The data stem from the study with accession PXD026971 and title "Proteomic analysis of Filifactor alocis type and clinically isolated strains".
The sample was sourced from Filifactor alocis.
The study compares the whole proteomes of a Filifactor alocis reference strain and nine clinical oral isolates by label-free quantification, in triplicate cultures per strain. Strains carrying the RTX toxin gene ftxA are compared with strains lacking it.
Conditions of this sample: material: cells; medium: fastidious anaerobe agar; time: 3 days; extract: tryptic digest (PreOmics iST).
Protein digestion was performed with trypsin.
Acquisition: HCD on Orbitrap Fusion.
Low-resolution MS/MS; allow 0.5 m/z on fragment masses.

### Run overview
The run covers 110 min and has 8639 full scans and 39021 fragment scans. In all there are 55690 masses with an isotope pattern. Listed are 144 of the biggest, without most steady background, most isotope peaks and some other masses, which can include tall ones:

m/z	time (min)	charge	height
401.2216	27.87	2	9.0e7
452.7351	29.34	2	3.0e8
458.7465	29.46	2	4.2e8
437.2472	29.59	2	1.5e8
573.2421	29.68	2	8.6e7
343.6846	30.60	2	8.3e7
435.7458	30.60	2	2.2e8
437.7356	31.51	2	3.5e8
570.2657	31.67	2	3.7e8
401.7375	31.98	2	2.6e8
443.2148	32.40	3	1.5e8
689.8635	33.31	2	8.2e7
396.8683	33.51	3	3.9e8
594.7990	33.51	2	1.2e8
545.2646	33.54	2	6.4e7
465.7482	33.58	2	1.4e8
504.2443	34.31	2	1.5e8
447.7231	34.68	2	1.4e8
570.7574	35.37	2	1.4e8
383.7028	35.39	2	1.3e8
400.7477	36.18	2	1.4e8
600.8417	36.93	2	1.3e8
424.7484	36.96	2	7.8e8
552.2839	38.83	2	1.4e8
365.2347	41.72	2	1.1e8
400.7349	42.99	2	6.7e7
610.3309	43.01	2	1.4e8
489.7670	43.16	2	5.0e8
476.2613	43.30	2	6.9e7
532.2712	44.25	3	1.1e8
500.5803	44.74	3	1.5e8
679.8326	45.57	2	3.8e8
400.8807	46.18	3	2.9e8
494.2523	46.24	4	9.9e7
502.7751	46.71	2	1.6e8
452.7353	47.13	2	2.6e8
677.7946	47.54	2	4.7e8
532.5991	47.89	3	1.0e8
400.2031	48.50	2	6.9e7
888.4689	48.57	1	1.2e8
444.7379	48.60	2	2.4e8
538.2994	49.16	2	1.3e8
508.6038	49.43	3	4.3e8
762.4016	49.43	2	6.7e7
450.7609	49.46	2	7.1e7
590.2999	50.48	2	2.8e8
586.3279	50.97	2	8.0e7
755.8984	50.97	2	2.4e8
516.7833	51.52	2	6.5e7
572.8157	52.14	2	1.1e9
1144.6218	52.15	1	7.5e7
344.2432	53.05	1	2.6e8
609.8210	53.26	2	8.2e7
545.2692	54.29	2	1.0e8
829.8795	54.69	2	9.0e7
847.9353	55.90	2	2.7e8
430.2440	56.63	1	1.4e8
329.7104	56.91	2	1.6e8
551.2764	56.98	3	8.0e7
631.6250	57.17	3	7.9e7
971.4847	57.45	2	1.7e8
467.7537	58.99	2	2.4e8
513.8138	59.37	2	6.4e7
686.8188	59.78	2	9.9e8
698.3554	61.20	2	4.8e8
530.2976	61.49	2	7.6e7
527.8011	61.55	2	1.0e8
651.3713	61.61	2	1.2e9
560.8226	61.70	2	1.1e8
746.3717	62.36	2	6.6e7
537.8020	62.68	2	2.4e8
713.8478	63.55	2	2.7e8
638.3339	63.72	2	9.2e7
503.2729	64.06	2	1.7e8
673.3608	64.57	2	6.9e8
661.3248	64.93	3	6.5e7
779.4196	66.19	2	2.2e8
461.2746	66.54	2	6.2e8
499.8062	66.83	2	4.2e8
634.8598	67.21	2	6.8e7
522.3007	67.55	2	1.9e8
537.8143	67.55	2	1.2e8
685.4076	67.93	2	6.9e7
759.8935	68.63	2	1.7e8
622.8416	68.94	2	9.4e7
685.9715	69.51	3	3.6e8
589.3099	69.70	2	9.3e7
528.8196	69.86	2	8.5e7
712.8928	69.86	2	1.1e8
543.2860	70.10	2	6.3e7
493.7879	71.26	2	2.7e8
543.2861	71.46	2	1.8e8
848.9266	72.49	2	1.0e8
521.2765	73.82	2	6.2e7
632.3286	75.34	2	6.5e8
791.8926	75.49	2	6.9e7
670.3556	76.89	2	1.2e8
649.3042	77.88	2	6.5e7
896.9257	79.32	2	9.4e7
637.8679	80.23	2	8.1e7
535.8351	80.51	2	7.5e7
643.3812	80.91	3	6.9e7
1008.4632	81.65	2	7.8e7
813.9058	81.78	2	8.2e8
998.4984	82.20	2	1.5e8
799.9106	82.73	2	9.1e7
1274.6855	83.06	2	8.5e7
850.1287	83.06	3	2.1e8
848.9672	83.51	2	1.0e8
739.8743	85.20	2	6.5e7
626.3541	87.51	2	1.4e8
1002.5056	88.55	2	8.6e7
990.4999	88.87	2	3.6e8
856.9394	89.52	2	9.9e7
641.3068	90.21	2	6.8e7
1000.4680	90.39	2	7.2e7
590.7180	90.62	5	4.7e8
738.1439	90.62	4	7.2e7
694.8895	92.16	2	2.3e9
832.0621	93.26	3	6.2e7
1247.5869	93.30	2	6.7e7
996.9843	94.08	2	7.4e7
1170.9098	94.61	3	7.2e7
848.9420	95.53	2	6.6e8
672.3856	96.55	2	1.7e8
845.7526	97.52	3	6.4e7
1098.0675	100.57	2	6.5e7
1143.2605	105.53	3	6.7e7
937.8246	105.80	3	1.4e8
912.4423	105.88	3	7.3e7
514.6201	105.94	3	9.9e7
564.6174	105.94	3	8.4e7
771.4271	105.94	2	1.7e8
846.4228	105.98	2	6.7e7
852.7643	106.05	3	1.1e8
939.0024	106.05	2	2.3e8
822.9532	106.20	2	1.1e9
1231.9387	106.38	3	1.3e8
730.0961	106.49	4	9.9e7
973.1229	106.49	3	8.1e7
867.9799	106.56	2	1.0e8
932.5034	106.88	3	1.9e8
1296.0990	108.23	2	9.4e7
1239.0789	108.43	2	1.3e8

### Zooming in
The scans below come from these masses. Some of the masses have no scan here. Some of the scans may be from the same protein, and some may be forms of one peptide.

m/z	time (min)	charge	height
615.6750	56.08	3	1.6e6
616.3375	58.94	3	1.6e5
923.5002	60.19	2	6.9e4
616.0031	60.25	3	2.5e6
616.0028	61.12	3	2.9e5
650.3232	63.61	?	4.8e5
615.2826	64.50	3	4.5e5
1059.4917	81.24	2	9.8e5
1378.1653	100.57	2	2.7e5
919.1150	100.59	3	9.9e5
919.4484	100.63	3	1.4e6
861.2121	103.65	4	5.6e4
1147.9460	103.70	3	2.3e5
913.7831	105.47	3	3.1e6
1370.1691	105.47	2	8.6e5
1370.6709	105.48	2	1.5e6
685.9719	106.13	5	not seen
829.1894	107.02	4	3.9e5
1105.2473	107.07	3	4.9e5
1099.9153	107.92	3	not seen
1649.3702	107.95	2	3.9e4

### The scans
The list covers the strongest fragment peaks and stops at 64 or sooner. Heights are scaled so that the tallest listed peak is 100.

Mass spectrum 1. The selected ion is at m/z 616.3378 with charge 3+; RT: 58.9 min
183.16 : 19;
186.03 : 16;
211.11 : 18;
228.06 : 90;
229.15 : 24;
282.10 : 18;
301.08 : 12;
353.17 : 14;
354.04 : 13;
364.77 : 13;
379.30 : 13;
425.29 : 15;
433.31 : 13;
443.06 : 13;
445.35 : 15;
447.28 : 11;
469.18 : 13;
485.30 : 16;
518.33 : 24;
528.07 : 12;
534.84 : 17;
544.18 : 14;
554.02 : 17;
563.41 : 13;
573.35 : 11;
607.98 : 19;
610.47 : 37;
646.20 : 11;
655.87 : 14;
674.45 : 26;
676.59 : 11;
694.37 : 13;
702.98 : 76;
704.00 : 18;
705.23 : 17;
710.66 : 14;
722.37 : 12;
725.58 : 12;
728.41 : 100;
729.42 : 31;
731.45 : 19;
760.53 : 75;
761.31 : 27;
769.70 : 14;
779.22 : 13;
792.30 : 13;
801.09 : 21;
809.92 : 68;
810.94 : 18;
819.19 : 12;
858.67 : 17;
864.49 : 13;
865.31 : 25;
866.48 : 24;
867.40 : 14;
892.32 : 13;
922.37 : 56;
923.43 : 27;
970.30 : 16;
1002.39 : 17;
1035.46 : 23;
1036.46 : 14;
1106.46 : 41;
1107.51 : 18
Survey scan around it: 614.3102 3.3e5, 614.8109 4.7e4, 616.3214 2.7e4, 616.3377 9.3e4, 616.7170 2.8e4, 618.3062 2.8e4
Sequences that fit:
1. LNVN[+0.9840]GGAIAIGHPIGASGAR with an M+1 precursor [fairly confident]
From: Acetyl-CoA acetyltransferase (HMPREF0389_00745, D6GPX2)
Marked peaks: 228.06 [b2]; 364.77 [y8++]; 433.31 [y9++]; 518.33 [y11++]; 554.02 [y12++]; 610.47 [y13++]; 655.87 [b14-H2O++]; 674.45 [y15++]; 702.98 [y16++]; 728.41 [y8]; 729.42 [y8 iso1]; 760.53 [y17++]; 801.09 [b18++ or y18-H2O++]; 809.92 [y18++]; 865.31 [y9]; 922.37 [y10]; 923.43 [y10 iso1]; 1035.46 [y11]; 1036.46 [y11 iso1]; 1106.46 [y12]; 1107.51 [y12 iso1]

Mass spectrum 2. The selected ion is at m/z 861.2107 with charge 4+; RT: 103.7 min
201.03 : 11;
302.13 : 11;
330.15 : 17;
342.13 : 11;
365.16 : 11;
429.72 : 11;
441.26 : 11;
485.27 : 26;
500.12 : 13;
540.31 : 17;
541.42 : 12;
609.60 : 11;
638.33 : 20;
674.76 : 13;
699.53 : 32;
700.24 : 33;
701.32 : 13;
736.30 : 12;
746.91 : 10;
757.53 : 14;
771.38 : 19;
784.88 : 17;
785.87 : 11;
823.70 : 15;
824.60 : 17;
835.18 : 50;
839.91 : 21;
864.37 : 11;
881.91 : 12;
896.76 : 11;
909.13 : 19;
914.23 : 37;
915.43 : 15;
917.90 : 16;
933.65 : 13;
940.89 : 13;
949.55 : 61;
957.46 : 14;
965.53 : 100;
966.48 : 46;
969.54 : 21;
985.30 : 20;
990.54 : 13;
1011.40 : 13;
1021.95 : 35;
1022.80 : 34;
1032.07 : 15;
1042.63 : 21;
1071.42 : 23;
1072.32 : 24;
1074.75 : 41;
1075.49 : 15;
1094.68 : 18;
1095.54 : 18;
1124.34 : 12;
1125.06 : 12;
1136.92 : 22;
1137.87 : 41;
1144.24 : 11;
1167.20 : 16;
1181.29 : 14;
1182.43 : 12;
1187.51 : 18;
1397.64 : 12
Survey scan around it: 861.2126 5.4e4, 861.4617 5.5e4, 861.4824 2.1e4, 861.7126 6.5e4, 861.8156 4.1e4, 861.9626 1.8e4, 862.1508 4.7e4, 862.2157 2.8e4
Sequences that fit:
1. AEELGVTPLATIVSYASAGVDPSIM[+15.9949]GIGPVPASKK [fairly confident]
From: Acetyl-CoA acetyltransferase (HMPREF0389_00745, D6GPX2)
Marked peaks: 201.03 [b2]; 302.13 [a3]; 330.15 [b3]; 500.12 [b5]; 699.53 [y14++]; 700.24 [b7]; 701.32 [b7 iso1]; 835.18 [y17++]; 896.76 [y9]; 914.23 [y19++]; 949.55 [y20++]; 965.53 [b20++]; 1071.42 [b22++]; 1074.75 [y22++]; 1124.34 [y23++ or y34+++]; 1397.64 [y14]

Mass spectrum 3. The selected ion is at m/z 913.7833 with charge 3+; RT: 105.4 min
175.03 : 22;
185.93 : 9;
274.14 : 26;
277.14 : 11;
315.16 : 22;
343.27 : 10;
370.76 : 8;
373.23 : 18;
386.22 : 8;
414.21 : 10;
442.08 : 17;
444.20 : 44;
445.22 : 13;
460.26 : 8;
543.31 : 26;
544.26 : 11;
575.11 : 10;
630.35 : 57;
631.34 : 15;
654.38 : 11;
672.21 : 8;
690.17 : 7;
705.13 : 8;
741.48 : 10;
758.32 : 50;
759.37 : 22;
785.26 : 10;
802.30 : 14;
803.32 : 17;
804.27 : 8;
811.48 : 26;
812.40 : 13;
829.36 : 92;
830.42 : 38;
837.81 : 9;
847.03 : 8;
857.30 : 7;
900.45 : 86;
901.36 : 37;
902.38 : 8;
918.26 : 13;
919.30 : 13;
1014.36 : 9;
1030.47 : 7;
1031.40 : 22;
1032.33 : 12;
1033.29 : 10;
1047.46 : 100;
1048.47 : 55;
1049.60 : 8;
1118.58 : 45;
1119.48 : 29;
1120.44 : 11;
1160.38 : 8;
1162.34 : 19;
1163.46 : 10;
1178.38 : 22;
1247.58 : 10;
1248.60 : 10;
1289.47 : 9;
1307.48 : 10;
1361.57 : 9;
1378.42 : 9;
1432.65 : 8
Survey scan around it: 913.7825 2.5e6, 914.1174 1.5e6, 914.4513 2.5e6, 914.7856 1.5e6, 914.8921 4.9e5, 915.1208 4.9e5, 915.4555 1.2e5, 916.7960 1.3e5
Sequences that fit:
1. AGMTVDDIDLFEANEAFAAQSVAVVR [confident]
From: Acetyl-CoA acetyltransferase (HMPREF0389_00745, D6GPX2)
Marked peaks: 175.03 [y1]; 274.14 [y2]; 370.76 [y7-H2O++]; 373.23 [y3]; 442.08 [b5-H2O]; 444.20 [y4]; 445.22 [y4 iso1]; 543.31 [y5]; 544.26 [y5 iso1]; 575.11 [b6]; 630.35 [y6]; 631.34 [y6 iso1]; 654.38 [b12++]; 672.21 [b7-H2O]; 690.17 [b7]; 758.32 [y7]; 759.37 [y7 iso1]; 785.26 [b8-H2O]; 802.30 [b15-H2O++]; 803.32 [b8]; 804.27 [b8 iso1]; 811.48 [b15++ or y8-H2O]; 829.36 [y8]; 830.42 [y8 iso1]; 837.81 [b16-H2O++]; 847.03 [b16++]; 900.45 [y9]; 901.36 [y9 iso1]; 918.26 [b9]; 1030.47 [y10-NH3]; 1031.40 [b10]; 1032.33 [b10 iso1]; 1047.46 [y10]; 1048.47 [y10 iso1]; 1118.58 [y11]; 1119.48 [y11 iso1]; 1160.38 [b11-H2O]; 1178.38 [b11]; 1247.58 [y12]; 1289.47 [b12-H2O]; 1307.48 [b12]; 1361.57 [y13]; 1378.42 [b13]; 1432.65 [y14]

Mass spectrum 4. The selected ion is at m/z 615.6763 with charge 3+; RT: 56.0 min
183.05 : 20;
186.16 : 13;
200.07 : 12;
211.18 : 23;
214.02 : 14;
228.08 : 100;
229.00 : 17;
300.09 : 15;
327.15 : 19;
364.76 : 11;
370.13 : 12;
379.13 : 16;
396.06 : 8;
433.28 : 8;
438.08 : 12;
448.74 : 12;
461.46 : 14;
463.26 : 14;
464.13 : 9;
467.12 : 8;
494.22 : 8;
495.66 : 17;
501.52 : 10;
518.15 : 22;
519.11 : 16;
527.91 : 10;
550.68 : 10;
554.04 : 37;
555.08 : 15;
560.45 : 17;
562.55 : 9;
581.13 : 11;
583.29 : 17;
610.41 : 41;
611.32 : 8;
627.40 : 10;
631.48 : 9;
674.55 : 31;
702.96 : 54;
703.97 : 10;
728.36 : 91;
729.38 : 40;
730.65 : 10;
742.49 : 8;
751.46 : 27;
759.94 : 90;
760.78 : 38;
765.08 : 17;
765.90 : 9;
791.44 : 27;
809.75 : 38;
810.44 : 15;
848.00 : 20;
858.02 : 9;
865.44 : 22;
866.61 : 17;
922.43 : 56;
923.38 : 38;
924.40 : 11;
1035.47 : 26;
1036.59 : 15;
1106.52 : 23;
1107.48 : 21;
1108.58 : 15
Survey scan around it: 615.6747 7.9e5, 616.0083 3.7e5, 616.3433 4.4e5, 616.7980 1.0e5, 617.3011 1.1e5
Sequences that fit:
1. LNVNGGAIAIGHPIGASGAR [confident]
From: Acetyl-CoA acetyltransferase (HMPREF0389_00745, D6GPX2)
Marked peaks: 200.07 [a2]; 228.08 [b2]; 327.15 [b3]; 364.76 [y8++]; 433.28 [y9++]; 518.15 [y6 or y11++]; 554.04 [y12++]; 610.41 [y13++]; 674.55 [y15++]; 702.96 [y16++]; 728.36 [y8]; 729.38 [y8 iso1]; 759.94 [y17++]; 791.44 [b18-H2O++]; 809.75 [y18++]; 810.44 [b9]; 865.44 [y9]; 922.43 [y10]; 923.38 [y10 iso1]; 1035.47 [y11]; 1036.59 [y11 iso1]; 1106.52 [y12]; 1107.48 [y12 iso1]

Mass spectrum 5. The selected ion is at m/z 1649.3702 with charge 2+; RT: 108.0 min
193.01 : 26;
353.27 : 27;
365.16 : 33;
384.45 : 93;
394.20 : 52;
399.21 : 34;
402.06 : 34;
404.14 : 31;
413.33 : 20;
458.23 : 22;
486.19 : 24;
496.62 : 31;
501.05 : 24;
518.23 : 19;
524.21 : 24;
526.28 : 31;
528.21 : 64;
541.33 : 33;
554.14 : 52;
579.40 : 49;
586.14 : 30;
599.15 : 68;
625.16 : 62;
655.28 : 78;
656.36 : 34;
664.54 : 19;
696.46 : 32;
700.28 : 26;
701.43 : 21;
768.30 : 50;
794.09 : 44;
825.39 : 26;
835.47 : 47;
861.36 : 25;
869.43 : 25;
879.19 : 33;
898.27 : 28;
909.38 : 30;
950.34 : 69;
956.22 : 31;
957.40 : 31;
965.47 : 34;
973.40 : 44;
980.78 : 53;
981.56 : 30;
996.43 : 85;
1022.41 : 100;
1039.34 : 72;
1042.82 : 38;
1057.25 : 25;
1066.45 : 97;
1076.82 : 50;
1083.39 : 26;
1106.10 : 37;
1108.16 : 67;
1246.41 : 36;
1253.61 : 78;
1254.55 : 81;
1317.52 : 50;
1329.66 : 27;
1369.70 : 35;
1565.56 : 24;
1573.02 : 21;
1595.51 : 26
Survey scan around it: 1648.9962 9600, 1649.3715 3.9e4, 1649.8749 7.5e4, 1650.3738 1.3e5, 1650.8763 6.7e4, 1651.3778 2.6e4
Sequences that fit:
1. AEELGVTPLATIVSYASAGVDPSIMGIGPVPASK [fairly confident]
From: Acetyl-CoA acetyltransferase (HMPREF0389_00745, D6GPX2)
Marked peaks: 402.06 [y4]; 501.05 [y5]; 599.15 [b6]; 655.28 [y7]; 656.36 [y7 iso1]; 700.28 [b7]; 768.30 [y8]; 825.39 [y9]; 956.22 [y10]; 1253.61 [y13]; 1595.51 [y17]

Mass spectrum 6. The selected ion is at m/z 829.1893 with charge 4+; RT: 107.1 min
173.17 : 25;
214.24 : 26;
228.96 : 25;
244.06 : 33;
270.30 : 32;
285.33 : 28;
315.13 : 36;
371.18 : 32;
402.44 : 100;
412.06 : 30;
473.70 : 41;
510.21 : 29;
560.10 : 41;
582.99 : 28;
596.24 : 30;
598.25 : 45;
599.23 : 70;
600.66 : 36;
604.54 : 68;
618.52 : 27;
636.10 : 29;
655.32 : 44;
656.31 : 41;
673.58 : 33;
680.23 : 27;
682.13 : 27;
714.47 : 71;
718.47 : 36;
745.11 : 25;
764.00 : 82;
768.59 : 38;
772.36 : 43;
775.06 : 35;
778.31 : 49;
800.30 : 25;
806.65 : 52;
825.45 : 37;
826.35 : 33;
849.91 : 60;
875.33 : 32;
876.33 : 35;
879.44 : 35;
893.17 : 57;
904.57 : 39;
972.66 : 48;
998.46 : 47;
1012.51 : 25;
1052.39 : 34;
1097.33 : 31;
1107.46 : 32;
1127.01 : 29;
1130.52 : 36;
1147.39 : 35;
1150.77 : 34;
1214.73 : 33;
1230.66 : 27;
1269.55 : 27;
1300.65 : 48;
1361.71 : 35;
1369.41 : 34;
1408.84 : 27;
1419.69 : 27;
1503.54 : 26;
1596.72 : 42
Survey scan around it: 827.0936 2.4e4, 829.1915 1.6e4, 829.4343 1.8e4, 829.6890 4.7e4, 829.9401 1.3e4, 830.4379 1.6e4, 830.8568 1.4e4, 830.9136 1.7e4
Compared with scan 5, this peptide measures about 16.00 Da heavier. Recurring here: scan 5's b6, y4, y7, y8 and y9. Shifted by that mass: that scan's y10 to 972.66, y13 to 1269.55.
Sequences that fit:
1. AEELGVTPLATIVSYASAGVDPSIM[+15.9949]GIGPVPASK [fairly confident]
From: Acetyl-CoA acetyltransferase (HMPREF0389_00745, D6GPX2)
Marked peaks: 173.17 [a2]; 402.44 [y4]; 598.25 [y6]; 599.23 [b6]; 655.32 [y7]; 768.59 [y8]; 806.65 [y17++]; 825.45 [y9]; 849.91 [y18++]; 972.66 [y10]; 1269.55 [y13]

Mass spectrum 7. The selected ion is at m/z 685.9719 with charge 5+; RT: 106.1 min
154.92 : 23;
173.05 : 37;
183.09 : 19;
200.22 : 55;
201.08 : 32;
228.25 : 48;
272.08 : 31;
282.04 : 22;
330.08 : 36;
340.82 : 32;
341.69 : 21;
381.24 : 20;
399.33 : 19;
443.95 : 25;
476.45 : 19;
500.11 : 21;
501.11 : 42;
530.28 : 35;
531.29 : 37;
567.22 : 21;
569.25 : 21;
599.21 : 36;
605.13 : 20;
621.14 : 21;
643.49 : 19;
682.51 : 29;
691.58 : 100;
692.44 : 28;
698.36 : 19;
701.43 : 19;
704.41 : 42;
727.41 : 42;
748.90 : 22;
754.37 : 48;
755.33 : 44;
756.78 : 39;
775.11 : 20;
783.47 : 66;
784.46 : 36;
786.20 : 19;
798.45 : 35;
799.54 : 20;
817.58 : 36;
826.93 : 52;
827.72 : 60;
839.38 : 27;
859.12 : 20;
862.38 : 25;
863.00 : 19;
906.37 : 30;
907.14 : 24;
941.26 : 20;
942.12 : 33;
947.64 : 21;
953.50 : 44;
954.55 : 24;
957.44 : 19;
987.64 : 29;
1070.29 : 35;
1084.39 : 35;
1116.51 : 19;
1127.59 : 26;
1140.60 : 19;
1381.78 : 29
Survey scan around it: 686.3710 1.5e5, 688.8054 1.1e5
Against scan 2, this peptide measures about 15.99 Da lighter. The peaks in common include scan 2's b3 and b5. Shifted by that mass, divided by the ion's charge: scan 2's y17++ to 826.93, y19++ to 906.37, y20++ to 941.26.
Sequences that fit:
1. AEELGVTPLATIVSYASAGVDPSIMGIGPVPASKK [confident]
From: Acetyl-CoA acetyltransferase (HMPREF0389_00745, D6GPX2)
Marked peaks: 173.05 [a2]; 183.09 [b2-H2O]; 330.08 [b3]; 399.33 [b8++]; 500.11 [b5]; 530.28 [y5]; 599.21 [b6]; 691.58 [y14++ or b14++]; 748.90 [y15++]; 783.47 [y8]; 784.46 [y8 iso1]; 798.45 [y16++]; 826.93 [y17++]; 839.38 [y26+++]; 862.38 [y18++]; 906.37 [y19++]; 941.26 [y20++]; 953.50 [y10]; 954.55 [y10 iso1]; 1084.39 [y11]; 1116.51 [y23++]; 1381.78 [y14 or b14]

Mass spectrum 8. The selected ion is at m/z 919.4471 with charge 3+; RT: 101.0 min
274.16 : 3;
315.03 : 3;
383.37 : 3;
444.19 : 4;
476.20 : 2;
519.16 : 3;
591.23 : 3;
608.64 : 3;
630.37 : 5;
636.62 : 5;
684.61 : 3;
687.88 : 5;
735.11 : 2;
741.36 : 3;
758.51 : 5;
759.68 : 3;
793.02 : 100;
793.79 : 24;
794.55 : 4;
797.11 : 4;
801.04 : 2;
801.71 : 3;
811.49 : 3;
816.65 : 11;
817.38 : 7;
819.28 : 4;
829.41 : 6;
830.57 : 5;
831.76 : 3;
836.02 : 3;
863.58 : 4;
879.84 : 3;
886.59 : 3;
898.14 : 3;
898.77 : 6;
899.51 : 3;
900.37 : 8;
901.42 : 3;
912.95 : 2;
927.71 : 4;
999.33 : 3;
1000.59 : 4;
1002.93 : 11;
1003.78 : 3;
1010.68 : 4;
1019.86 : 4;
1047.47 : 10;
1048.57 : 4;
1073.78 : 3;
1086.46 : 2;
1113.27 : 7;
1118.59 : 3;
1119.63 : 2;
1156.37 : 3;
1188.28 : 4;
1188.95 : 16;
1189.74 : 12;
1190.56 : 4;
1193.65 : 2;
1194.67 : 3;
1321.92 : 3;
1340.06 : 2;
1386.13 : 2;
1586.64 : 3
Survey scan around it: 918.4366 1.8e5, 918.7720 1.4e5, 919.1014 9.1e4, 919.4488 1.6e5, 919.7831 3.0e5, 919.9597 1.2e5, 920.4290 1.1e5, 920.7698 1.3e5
Sequences that fit:
1. AGM[+15.9949]TVDDIDLFEANEAFAAQSVAVVR with an M+1 precursor [confident]
From: Acetyl-CoA acetyltransferase (HMPREF0389_00745, D6GPX2)
Marked peaks: 274.16 [y2]; 444.19 [y4]; 476.20 [b5]; 591.23 [b6]; 630.37 [y6]; 741.36 [y7-NH3]; 758.51 [y7]; 759.68 [y7 iso1]; 811.49 [y8-H2O]; 829.41 [y8]; 900.37 [y9]; 901.42 [y9 iso1]; 999.33 [b19++]; 1047.47 [y10 or b10]; 1118.59 [y11]; 1119.63 [y11 iso1]

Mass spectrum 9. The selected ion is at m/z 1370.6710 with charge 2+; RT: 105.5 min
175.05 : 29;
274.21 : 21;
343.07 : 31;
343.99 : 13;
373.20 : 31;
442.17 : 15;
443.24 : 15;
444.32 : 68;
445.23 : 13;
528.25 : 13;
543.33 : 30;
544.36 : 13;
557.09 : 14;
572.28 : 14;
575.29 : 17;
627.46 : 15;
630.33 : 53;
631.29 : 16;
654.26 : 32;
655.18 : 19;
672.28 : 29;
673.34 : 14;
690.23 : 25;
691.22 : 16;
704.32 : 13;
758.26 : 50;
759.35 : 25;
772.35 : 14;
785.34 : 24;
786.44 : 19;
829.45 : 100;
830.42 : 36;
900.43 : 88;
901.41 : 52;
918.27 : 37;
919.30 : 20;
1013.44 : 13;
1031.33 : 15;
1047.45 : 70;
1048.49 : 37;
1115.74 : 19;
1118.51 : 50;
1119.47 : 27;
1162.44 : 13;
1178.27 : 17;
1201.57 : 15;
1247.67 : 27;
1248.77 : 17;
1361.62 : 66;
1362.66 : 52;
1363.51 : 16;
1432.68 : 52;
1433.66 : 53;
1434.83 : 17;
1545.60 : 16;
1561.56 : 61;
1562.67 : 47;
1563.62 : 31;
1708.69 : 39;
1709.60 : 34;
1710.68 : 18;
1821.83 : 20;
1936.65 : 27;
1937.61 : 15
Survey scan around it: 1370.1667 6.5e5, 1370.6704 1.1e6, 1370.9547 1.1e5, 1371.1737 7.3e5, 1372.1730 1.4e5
Sequences that fit:
1. AGMTVDDIDLFEANEAFAAQSVAVVR with an M+1 precursor [confident]
From: Acetyl-CoA acetyltransferase (HMPREF0389_00745, D6GPX2)
Marked peaks: 175.05 [y1]; 274.21 [y2]; 343.07 [b4-H2O]; 373.20 [y3]; 442.17 [b5-H2O]; 444.32 [y4]; 445.23 [y4 iso1]; 543.33 [y5]; 544.36 [y5 iso1]; 557.09 [b6-H2O]; 575.29 [b6]; 630.33 [y6]; 631.29 [y6 iso1]; 672.28 [b7-H2O or y13-H2O++]; 690.23 [b7]; 758.26 [y7]; 759.35 [y7 iso1]; 772.35 [y15-H2O++]; 785.34 [b8-H2O]; 829.45 [y8]; 830.42 [y8 iso1]; 900.43 [y9]; 901.41 [y9 iso1]; 918.27 [b9]; 919.30 [b9 iso1]; 1013.44 [b10-H2O]; 1031.33 [b10]; 1047.45 [y10]; 1048.49 [y10 iso1]; 1118.51 [y11]; 1119.47 [y11 iso1]; 1247.67 [y12]; 1248.77 [y12 iso1]; 1361.62 [y13]; 1362.66 [y13 iso1]; 1432.68 [y14]; 1433.66 [y14 iso1]; 1561.56 [y15]; 1562.67 [y15 iso1]; 1708.69 [y16]; 1709.60 [y16 iso1]; 1821.83 [y17]

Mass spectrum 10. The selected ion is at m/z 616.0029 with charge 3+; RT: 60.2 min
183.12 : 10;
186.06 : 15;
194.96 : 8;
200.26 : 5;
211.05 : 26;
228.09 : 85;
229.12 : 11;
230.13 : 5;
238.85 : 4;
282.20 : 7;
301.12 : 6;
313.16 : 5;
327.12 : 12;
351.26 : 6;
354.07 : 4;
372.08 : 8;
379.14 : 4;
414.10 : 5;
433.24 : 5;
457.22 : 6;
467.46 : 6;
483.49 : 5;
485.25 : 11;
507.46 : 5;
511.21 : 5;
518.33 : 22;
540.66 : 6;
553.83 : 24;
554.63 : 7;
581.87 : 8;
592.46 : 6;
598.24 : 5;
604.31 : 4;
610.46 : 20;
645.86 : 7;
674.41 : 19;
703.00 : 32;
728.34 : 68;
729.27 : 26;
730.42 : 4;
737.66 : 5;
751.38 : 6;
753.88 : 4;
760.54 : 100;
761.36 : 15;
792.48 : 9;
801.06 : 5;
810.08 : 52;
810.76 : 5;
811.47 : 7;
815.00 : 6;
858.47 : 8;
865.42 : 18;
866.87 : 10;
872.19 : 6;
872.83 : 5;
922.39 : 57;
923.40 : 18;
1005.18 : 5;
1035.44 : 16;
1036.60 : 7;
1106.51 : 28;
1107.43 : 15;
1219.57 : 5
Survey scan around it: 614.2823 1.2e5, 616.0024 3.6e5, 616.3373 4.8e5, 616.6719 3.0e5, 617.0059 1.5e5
Compared with scan 4, this peptide measures about 0.98 Da heavier. The peaks in common include scan 4's y10, y11, y12, y12++, y13++, y15++, y16++ and y18++.
Sequences that fit:
1. LNVN[+0.9840]GGAIAIGHPIGASGAR [confident]
From: Acetyl-CoA acetyltransferase (HMPREF0389_00745, D6GPX2)
Marked peaks: 211.05 [b2-NH3]; 228.09 [b2]; 327.12 [b3]; 372.08 [y4-H2O]; 433.24 [y9++]; 518.33 [y11++ or y6]; 553.83 [y12++]; 610.46 [y13++]; 645.86 [y14++]; 674.41 [y15++]; 703.00 [y16++]; 728.34 [y8]; 729.27 [y8 iso1]; 751.38 [y17-H2O++]; 760.54 [y17++]; 810.08 [y18++]; 811.47 [b9]; 865.42 [y9]; 866.87 [y19++]; 922.39 [y10]; 923.40 [y10 iso1]; 1035.44 [y11]; 1036.60 [y11 iso1]; 1106.51 [y12]; 1107.43 [y12 iso1]; 1219.57 [y13]

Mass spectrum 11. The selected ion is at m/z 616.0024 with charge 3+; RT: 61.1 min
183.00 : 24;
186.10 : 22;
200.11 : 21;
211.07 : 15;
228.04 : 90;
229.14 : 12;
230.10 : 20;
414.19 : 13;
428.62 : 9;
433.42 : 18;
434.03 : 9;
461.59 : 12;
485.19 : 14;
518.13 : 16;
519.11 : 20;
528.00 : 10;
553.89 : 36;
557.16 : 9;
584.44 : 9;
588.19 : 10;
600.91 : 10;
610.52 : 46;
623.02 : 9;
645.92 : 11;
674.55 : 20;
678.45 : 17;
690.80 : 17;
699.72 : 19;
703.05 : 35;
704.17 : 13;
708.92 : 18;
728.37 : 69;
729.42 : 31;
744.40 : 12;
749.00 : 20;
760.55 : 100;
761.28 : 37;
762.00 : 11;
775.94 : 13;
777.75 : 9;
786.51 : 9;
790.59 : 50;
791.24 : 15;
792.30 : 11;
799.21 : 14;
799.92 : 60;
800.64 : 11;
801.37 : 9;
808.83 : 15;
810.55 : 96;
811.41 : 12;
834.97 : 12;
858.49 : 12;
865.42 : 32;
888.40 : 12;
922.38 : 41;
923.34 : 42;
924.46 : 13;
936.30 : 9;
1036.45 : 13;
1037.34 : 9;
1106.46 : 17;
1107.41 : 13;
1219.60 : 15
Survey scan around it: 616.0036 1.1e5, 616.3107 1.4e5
The same precursor as scan 10. The peaks in common include that scan's y12, y12++, y13, y13++, y14++, y15++, y16++ and y17++.
Sequences that fit:
1. LNVN[+0.9840]GGAIAIGHPIGASGAR [fairly confident]
From: Acetyl-CoA acetyltransferase (HMPREF0389_00745, D6GPX2)
Marked peaks: 200.11 [a2]; 211.07 [b2-NH3]; 228.04 [b2]; 414.19 [a4]; 433.42 [y9++]; 461.59 [y10++]; 518.13 [y6]; 553.89 [y12++]; 610.52 [y13++]; 645.92 [y14++]; 674.55 [y15++]; 703.05 [y16++]; 728.37 [y8]; 729.42 [y8 iso1]; 760.55 [y17++]; 865.42 [y9]; 922.38 [y10]; 1106.46 [y12]; 1107.41 [y12 iso1]; 1219.60 [y13]

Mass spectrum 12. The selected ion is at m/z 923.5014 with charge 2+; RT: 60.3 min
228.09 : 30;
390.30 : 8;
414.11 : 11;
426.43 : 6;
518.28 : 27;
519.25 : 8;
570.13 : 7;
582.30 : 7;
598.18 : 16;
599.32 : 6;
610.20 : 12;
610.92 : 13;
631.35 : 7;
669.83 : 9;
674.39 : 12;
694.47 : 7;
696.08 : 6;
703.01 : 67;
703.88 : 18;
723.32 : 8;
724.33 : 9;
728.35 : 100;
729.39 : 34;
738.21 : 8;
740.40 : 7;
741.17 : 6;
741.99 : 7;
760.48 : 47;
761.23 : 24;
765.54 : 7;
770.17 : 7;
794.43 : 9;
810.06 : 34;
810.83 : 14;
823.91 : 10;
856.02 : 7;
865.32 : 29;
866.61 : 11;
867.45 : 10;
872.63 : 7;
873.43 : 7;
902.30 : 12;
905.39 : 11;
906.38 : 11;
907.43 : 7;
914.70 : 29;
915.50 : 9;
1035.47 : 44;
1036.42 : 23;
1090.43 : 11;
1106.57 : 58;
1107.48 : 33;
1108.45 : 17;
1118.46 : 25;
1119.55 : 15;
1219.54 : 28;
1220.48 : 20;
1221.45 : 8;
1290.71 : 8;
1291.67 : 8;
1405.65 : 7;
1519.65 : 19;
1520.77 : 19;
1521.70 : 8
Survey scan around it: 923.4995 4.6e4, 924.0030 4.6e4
The same neutral mass as scan 10, at another charge and at about the same time. Recurring here: scan 10's y9, y11, y12, y13, y15++, y16++, y17++ and y18++.
Sequences that fit:
1. LNVN[+0.9840]GGAIAIGHPIGASGAR [fairly confident]
From: Acetyl-CoA acetyltransferase (HMPREF0389_00745, D6GPX2)
Marked peaks: 228.09 [b2]; 390.30 [y4]; 414.11 [a4]; 518.28 [y6]; 519.25 [y6 iso1]; 610.20 [b7-NH3]; 631.35 [y7]; 674.39 [y15++]; 703.01 [y16++]; 723.32 [b8-NH3]; 728.35 [y8]; 729.39 [y8 iso1]; 740.40 [b8]; 760.48 [y17++]; 794.43 [b9-NH3]; 810.06 [y18++]; 865.32 [y9]; 905.39 [y10-NH3]; 906.38 [b10-H2O]; 914.70 [parent-H2O++]; 1035.47 [y11]; 1036.42 [y11 iso1]; 1106.57 [y12]; 1107.48 [y12 iso1]; 1118.46 [b12]; 1119.55 [b12 iso1]; 1219.54 [y13]; 1220.48 [y13 iso1]; 1290.71 [y14]; 1519.65 [y17]; 1520.77 [y17 iso1]

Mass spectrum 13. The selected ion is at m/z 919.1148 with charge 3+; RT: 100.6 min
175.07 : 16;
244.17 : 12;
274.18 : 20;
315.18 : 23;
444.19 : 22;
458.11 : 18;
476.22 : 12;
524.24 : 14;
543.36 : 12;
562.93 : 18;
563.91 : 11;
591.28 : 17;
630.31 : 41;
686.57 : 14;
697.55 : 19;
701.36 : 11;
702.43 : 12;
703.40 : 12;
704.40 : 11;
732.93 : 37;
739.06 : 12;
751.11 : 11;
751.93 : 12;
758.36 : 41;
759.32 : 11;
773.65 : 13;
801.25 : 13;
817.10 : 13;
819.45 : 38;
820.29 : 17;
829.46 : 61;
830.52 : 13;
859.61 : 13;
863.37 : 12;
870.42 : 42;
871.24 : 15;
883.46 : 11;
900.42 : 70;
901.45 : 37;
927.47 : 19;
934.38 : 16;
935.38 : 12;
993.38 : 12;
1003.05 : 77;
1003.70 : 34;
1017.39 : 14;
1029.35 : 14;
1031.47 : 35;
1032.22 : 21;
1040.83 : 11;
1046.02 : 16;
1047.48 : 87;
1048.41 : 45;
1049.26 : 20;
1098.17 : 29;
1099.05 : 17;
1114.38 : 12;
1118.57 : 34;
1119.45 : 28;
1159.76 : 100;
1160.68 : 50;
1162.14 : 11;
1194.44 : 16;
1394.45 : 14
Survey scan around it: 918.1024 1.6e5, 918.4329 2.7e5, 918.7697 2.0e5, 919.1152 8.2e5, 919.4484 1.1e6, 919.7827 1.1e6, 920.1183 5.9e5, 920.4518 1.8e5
Compared with scan 3, the neutral mass is about 15.99 Da heavier. Recurring here: scan 3's y4, y5, y6, y7, y8, y9, y10 and y11. Moved by the same mass: that scan's b6 to 591.28, b9 to 934.38, b11 to 1194.44, b13 to 1394.45.
Sequences that fit:
1. AGM[+15.9949]TVDDIDLFEANEAFAAQSVAVVR [confident]
From: Acetyl-CoA acetyltransferase (HMPREF0389_00745, D6GPX2)
Marked peaks: 175.07 [y1]; 274.18 [y2]; 444.19 [y4]; 458.11 [b5-H2O]; 476.22 [b5]; 524.24 [y10++ or b10++]; 543.36 [y5]; 591.28 [b6]; 630.31 [y6]; 758.36 [y7]; 759.32 [y7 iso1]; 801.25 [b8-H2O]; 819.45 [b15++]; 829.46 [y8]; 830.52 [y8 iso1]; 883.46 [y9-NH3]; 900.42 [y9]; 901.45 [y9 iso1]; 934.38 [b9]; 1029.35 [b10-H2O]; 1047.48 [y10]; 1048.41 [y10 iso1]; 1118.57 [y11]; 1119.45 [y11 iso1]; 1194.44 [b11]; 1394.45 [b13]

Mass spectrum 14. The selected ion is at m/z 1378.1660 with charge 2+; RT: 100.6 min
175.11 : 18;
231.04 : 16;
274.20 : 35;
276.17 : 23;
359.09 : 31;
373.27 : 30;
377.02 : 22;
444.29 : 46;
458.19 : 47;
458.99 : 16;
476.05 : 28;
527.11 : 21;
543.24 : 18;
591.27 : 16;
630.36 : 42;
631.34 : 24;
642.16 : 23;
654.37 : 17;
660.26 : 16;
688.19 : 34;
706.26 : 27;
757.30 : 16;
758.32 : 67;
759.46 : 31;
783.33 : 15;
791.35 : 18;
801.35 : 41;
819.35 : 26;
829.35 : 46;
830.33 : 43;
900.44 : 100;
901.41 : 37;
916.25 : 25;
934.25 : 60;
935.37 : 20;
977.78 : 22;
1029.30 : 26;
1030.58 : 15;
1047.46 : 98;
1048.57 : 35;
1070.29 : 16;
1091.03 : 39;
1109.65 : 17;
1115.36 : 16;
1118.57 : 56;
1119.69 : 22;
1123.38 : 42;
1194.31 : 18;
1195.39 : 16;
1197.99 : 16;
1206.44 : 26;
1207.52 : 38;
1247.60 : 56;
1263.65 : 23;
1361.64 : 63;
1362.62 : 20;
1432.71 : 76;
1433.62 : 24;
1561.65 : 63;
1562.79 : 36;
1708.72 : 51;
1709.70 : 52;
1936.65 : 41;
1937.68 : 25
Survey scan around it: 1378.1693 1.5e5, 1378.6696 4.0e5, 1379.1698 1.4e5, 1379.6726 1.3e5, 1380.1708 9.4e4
The same neutral mass as scan 13, at another charge and at about the same time. Shared peaks include that scan's y2, y4, y5, y6, y7, y8, y9 and y11.
Sequences that fit:
1. AGM[+15.9949]TVDDIDLFEANEAFAAQSVAVVR [confident]
From: Acetyl-CoA acetyltransferase (HMPREF0389_00745, D6GPX2)
Marked peaks: 175.11 [y1]; 274.20 [y2]; 276.17 [b3]; 359.09 [b4-H2O]; 373.27 [y3]; 377.02 [b4]; 444.29 [y4]; 458.19 [b5-H2O]; 476.05 [b5]; 543.24 [y5]; 591.27 [b6]; 630.36 [y6]; 688.19 [b7-H2O]; 706.26 [b7]; 758.32 [y7]; 759.46 [y7 iso1]; 791.35 [a8]; 801.35 [b8-H2O]; 819.35 [b8]; 829.35 [y8]; 900.44 [y9]; 901.41 [y9 iso1]; 916.25 [b9-H2O]; 934.25 [b9]; 935.37 [b9 iso1]; 1029.30 [b10-H2O]; 1030.58 [y10-NH3]; 1047.46 [y10 or b10]; 1118.57 [y11]; 1119.69 [y11 iso1]; 1194.31 [b11]; 1195.39 [b11 iso1]; 1247.60 [y12]; 1361.64 [y13]; 1362.62 [y13 iso1]; 1432.71 [y14]; 1433.62 [y14 iso1]; 1561.65 [y15]; 1562.79 [y15 iso1]; 1708.72 [y16]; 1709.70 [y16 iso1]; 1936.65 [y18]; 1937.68 [y18 iso1]

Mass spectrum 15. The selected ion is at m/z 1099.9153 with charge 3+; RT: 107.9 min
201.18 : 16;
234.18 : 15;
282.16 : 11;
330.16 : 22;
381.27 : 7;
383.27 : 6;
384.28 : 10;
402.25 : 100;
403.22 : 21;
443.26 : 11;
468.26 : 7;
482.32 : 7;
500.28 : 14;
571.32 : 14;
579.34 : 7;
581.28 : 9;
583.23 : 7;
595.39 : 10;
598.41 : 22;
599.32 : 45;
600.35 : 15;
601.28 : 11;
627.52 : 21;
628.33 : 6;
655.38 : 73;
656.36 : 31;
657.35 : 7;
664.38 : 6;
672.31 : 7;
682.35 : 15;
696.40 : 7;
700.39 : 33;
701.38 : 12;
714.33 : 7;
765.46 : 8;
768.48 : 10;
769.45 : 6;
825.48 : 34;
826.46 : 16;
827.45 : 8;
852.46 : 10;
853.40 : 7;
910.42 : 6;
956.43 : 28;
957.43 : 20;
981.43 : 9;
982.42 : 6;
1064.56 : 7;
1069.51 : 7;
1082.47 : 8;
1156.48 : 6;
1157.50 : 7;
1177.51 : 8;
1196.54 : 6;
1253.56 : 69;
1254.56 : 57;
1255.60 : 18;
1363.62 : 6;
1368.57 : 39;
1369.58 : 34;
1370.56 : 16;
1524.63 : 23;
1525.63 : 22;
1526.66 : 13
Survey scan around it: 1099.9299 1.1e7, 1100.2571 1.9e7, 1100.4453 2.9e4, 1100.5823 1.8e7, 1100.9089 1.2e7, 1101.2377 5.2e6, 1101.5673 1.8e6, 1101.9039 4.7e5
The same neutral mass as scan 5, at another charge and at about the same time. The peaks in common include that scan's b6, b7, y4, y7, y8, y9 and y13.
Sequences that fit:
1. AEELGVTPLATIVSYASAGVDPSIMGIGPVPASK [confident]
From: Acetyl-CoA acetyltransferase (HMPREF0389_00745, D6GPX2)
Marked peaks: 201.18 [b2]; 234.18 [y2]; 330.16 [b3]; 384.28 [y4-H2O]; 402.25 [y4]; 403.22 [y4 iso1]; 443.26 [b4]; 482.32 [b5-H2O]; 500.28 [b5]; 571.32 [a6]; 581.28 [b6-H2O]; 598.41 [y6]; 599.32 [b6]; 600.35 [b6 iso1]; 627.52 [y13++]; 655.38 [y7]; 656.36 [y7 iso1]; 672.31 [a7]; 682.35 [b7-H2O]; 700.39 [b7]; 701.38 [b7 iso1]; 768.48 [y8]; 825.48 [y9]; 826.46 [y9 iso1]; 910.42 [b9]; 956.43 [y10 or b20-H2O++]; 981.43 [b10]; 982.42 [b10 iso1]; 1064.56 [b11-H2O]; 1069.51 [y11]; 1082.47 [b11]; 1253.56 [y13]; 1254.56 [y13 iso1]; 1368.57 [y14]; 1369.58 [y14 iso1]

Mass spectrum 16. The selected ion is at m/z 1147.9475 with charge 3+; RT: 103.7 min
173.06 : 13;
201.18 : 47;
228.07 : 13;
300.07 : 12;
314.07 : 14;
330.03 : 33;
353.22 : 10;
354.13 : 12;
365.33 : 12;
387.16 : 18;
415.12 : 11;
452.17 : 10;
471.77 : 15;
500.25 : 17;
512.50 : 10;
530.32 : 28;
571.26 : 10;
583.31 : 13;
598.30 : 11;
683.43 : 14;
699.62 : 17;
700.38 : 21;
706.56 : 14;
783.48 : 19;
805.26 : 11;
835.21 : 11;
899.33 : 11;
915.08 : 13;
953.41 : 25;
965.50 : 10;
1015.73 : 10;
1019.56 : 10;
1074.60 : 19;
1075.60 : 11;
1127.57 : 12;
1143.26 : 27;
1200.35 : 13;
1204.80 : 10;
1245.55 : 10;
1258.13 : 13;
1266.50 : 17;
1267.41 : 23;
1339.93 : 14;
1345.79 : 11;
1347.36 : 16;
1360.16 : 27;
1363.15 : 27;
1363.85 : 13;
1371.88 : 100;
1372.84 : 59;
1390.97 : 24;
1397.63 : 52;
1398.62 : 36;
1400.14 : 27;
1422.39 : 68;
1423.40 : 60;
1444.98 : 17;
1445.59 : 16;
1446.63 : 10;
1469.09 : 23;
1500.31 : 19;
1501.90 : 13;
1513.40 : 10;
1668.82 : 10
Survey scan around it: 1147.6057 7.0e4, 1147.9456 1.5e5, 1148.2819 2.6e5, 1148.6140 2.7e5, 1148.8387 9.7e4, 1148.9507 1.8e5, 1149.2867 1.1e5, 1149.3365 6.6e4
Same neutral mass as scan 2, at another charge and at about the same time. The peaks in common include that scan's b3, b5, b7, b20++, y14, y14++, y17++ and y22++.
Sequences that fit:
1. AEELGVTPLATIVSYASAGVDPSIM[+15.9949]GIGPVPASKK [fairly confident]
From: Acetyl-CoA acetyltransferase (HMPREF0389_00745, D6GPX2)
Marked peaks: 173.06 [a2]; 201.18 [b2]; 330.03 [b3]; 415.12 [a4 or y4-H2O]; 500.25 [b5]; 530.32 [y5]; 571.26 [a6]; 699.62 [y14++]; 700.38 [b7]; 783.48 [y8]; 835.21 [y17++]; 915.08 [y28+++]; 965.50 [b20++]; 1074.60 [y22++]; 1245.55 [b25++]; 1371.88 [y28++]; 1397.63 [y14]; 1398.62 [y14 iso1]; 1422.39 [y29++]; 1500.31 [y31++]; 1668.82 [y17]

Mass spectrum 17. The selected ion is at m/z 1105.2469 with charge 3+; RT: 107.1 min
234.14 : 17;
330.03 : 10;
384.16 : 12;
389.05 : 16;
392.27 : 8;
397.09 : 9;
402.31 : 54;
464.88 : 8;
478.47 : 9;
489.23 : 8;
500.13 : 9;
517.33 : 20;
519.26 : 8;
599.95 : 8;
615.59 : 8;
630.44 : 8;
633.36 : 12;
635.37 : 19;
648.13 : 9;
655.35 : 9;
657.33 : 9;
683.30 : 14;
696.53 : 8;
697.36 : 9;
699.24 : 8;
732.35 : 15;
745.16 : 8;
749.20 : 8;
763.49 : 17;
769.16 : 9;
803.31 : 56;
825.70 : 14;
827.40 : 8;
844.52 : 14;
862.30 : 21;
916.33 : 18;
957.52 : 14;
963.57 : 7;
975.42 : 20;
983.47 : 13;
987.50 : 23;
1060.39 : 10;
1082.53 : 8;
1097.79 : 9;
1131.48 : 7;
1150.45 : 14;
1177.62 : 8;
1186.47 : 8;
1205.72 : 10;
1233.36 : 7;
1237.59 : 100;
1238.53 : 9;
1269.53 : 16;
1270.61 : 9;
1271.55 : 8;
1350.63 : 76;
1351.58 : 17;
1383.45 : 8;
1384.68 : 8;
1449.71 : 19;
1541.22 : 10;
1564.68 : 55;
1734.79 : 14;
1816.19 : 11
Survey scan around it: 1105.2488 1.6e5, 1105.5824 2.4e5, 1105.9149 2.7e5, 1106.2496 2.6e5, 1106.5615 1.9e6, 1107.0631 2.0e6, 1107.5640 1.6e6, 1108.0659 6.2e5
Same neutral mass as scan 6, in a different charge state and at about the same time. Recurring here: that scan's y4, y7, y9 and y13.
Sequences that fit:
1. AEELGVTPLATIVSYASAGVDPSIM[+15.9949]GIGPVPASK [fairly confident]
From: Acetyl-CoA acetyltransferase (HMPREF0389_00745, D6GPX2)
Marked peaks: 234.14 [y2]; 330.03 [b3]; 384.16 [y4-H2O]; 402.31 [y4]; 500.13 [b5]; 635.37 [y13++]; 648.13 [b13++]; 655.35 [y7]; 825.70 [y9]; 916.33 [b19++]; 963.57 [b10-H2O]; 1060.39 [y22++]; 1082.53 [b11]; 1177.62 [b12-H2O]; 1269.53 [y13]; 1270.61 [y13 iso1]; 1384.68 [y14]; 1541.22 [b32++]

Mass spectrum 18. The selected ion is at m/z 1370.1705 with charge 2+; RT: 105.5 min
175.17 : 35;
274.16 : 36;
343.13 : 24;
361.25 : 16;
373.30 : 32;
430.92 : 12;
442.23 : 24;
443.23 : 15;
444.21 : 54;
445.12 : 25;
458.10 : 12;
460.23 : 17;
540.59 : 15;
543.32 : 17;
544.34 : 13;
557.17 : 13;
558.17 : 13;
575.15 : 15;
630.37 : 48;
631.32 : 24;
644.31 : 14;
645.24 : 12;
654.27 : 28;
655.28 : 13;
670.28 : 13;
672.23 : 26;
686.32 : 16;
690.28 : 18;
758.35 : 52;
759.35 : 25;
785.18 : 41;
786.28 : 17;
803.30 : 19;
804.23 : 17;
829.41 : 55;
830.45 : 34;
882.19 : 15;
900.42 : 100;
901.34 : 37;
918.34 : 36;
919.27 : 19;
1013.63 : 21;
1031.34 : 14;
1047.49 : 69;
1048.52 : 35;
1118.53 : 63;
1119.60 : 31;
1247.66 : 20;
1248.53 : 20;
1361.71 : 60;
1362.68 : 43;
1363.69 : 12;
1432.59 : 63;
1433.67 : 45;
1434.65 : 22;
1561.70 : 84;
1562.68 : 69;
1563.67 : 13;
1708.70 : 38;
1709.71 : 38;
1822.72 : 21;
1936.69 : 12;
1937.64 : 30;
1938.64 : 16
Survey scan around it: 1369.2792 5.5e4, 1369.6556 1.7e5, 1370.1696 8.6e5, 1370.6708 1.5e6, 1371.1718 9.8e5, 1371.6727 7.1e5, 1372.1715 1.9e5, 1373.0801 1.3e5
The same neutral mass as scan 3, in a different charge state and at about the same time. Shared peaks include that scan's y6, y7, y8, y9, y10, y11, y12 and y14.
Sequences that fit:
1. AGMTVDDIDLFEANEAFAAQSVAVVR [confident]
From: Acetyl-CoA acetyltransferase (HMPREF0389_00745, D6GPX2)
Marked peaks: 175.17 [y1]; 274.16 [y2]; 343.13 [b4-H2O]; 361.25 [b4]; 373.30 [y3]; 442.23 [b5-H2O]; 444.21 [y4]; 460.23 [b5]; 543.32 [y5]; 557.17 [b6-H2O]; 575.15 [b6]; 630.37 [y6]; 631.32 [y6 iso1]; 672.23 [b7-H2O]; 690.28 [b7]; 758.35 [y7]; 759.35 [y7 iso1]; 785.18 [b8-H2O]; 786.28 [b8-H2O iso1]; 803.30 [b8]; 829.41 [y8]; 830.45 [y8 iso1]; 900.42 [y9]; 901.34 [y9 iso1]; 918.34 [b9]; 919.27 [b9 iso1]; 1031.34 [b10]; 1047.49 [y10]; 1048.52 [y10 iso1]; 1118.53 [y11]; 1119.60 [y11 iso1]; 1247.66 [y12]; 1248.53 [y12 iso1]; 1432.59 [y14]; 1433.67 [y14 iso1]; 1561.70 [y15]; 1562.68 [y15 iso1]; 1708.70 [y16]; 1709.71 [y16 iso1]; 1822.72 [b17-NH3]

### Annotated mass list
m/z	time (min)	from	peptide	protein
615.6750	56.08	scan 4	LNVNGGAIAIGHPIGASGAR	Acetyl-CoA acetyltransferase (D6GPX2)
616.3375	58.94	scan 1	LNVN[+0.9840]GGAIAIGHPIGASGAR with an M+1 precursor	Acetyl-CoA acetyltransferase (D6GPX2)
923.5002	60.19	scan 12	LNVN[+0.9840]GGAIAIGHPIGASGAR	Acetyl-CoA acetyltransferase (D6GPX2)
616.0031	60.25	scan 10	LNVN[+0.9840]GGAIAIGHPIGASGAR	Acetyl-CoA acetyltransferase (D6GPX2)
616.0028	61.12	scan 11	LNVN[+0.9840]GGAIAIGHPIGASGAR	Acetyl-CoA acetyltransferase (D6GPX2)
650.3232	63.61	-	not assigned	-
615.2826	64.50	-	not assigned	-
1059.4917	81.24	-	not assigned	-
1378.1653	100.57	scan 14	AGM[+15.9949]TVDDIDLFEANEAFAAQSVAVVR	Acetyl-CoA acetyltransferase (D6GPX2)
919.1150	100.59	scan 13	AGM[+15.9949]TVDDIDLFEANEAFAAQSVAVVR	Acetyl-CoA acetyltransferase (D6GPX2)
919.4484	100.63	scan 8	AGM[+15.9949]TVDDIDLFEANEAFAAQSVAVVR with an M+1 precursor	Acetyl-CoA acetyltransferase (D6GPX2)
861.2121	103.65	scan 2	AEELGVTPLATIVSYASAGVDPSIM[+15.9949]GIGPVPASKK	Acetyl-CoA acetyltransferase (D6GPX2)
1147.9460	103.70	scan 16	AEELGVTPLATIVSYASAGVDPSIM[+15.9949]GIGPVPASKK	Acetyl-CoA acetyltransferase (D6GPX2)
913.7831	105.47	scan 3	AGMTVDDIDLFEANEAFAAQSVAVVR	Acetyl-CoA acetyltransferase (D6GPX2)
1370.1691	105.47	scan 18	AGMTVDDIDLFEANEAFAAQSVAVVR	Acetyl-CoA acetyltransferase (D6GPX2)
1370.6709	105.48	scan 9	AGMTVDDIDLFEANEAFAAQSVAVVR with an M+1 precursor	Acetyl-CoA acetyltransferase (D6GPX2)
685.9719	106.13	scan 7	AEELGVTPLATIVSYASAGVDPSIMGIGPVPASKK	Acetyl-CoA acetyltransferase (D6GPX2)
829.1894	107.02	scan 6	AEELGVTPLATIVSYASAGVDPSIM[+15.9949]GIGPVPASK	Acetyl-CoA acetyltransferase (D6GPX2)
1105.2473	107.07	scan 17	AEELGVTPLATIVSYASAGVDPSIM[+15.9949]GIGPVPASK	Acetyl-CoA acetyltransferase (D6GPX2)
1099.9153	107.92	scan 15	AEELGVTPLATIVSYASAGVDPSIMGIGPVPASK	Acetyl-CoA acetyltransferase (D6GPX2)
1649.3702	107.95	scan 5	AEELGVTPLATIVSYASAGVDPSIMGIGPVPASK	Acetyl-CoA acetyltransferase (D6GPX2)

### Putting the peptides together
- Scans 1, 2, 3, 4, 5, 6, 7, 8, 9, 10, 11, 12, 13, 14, 15, 16, 17 and 18: 4 peptides of Acetyl-CoA acetyltransferase (HMPREF0389_00745, D6GPX2). These scans cover residues 264-298, 303-328 and 337-356 of its 391 residues.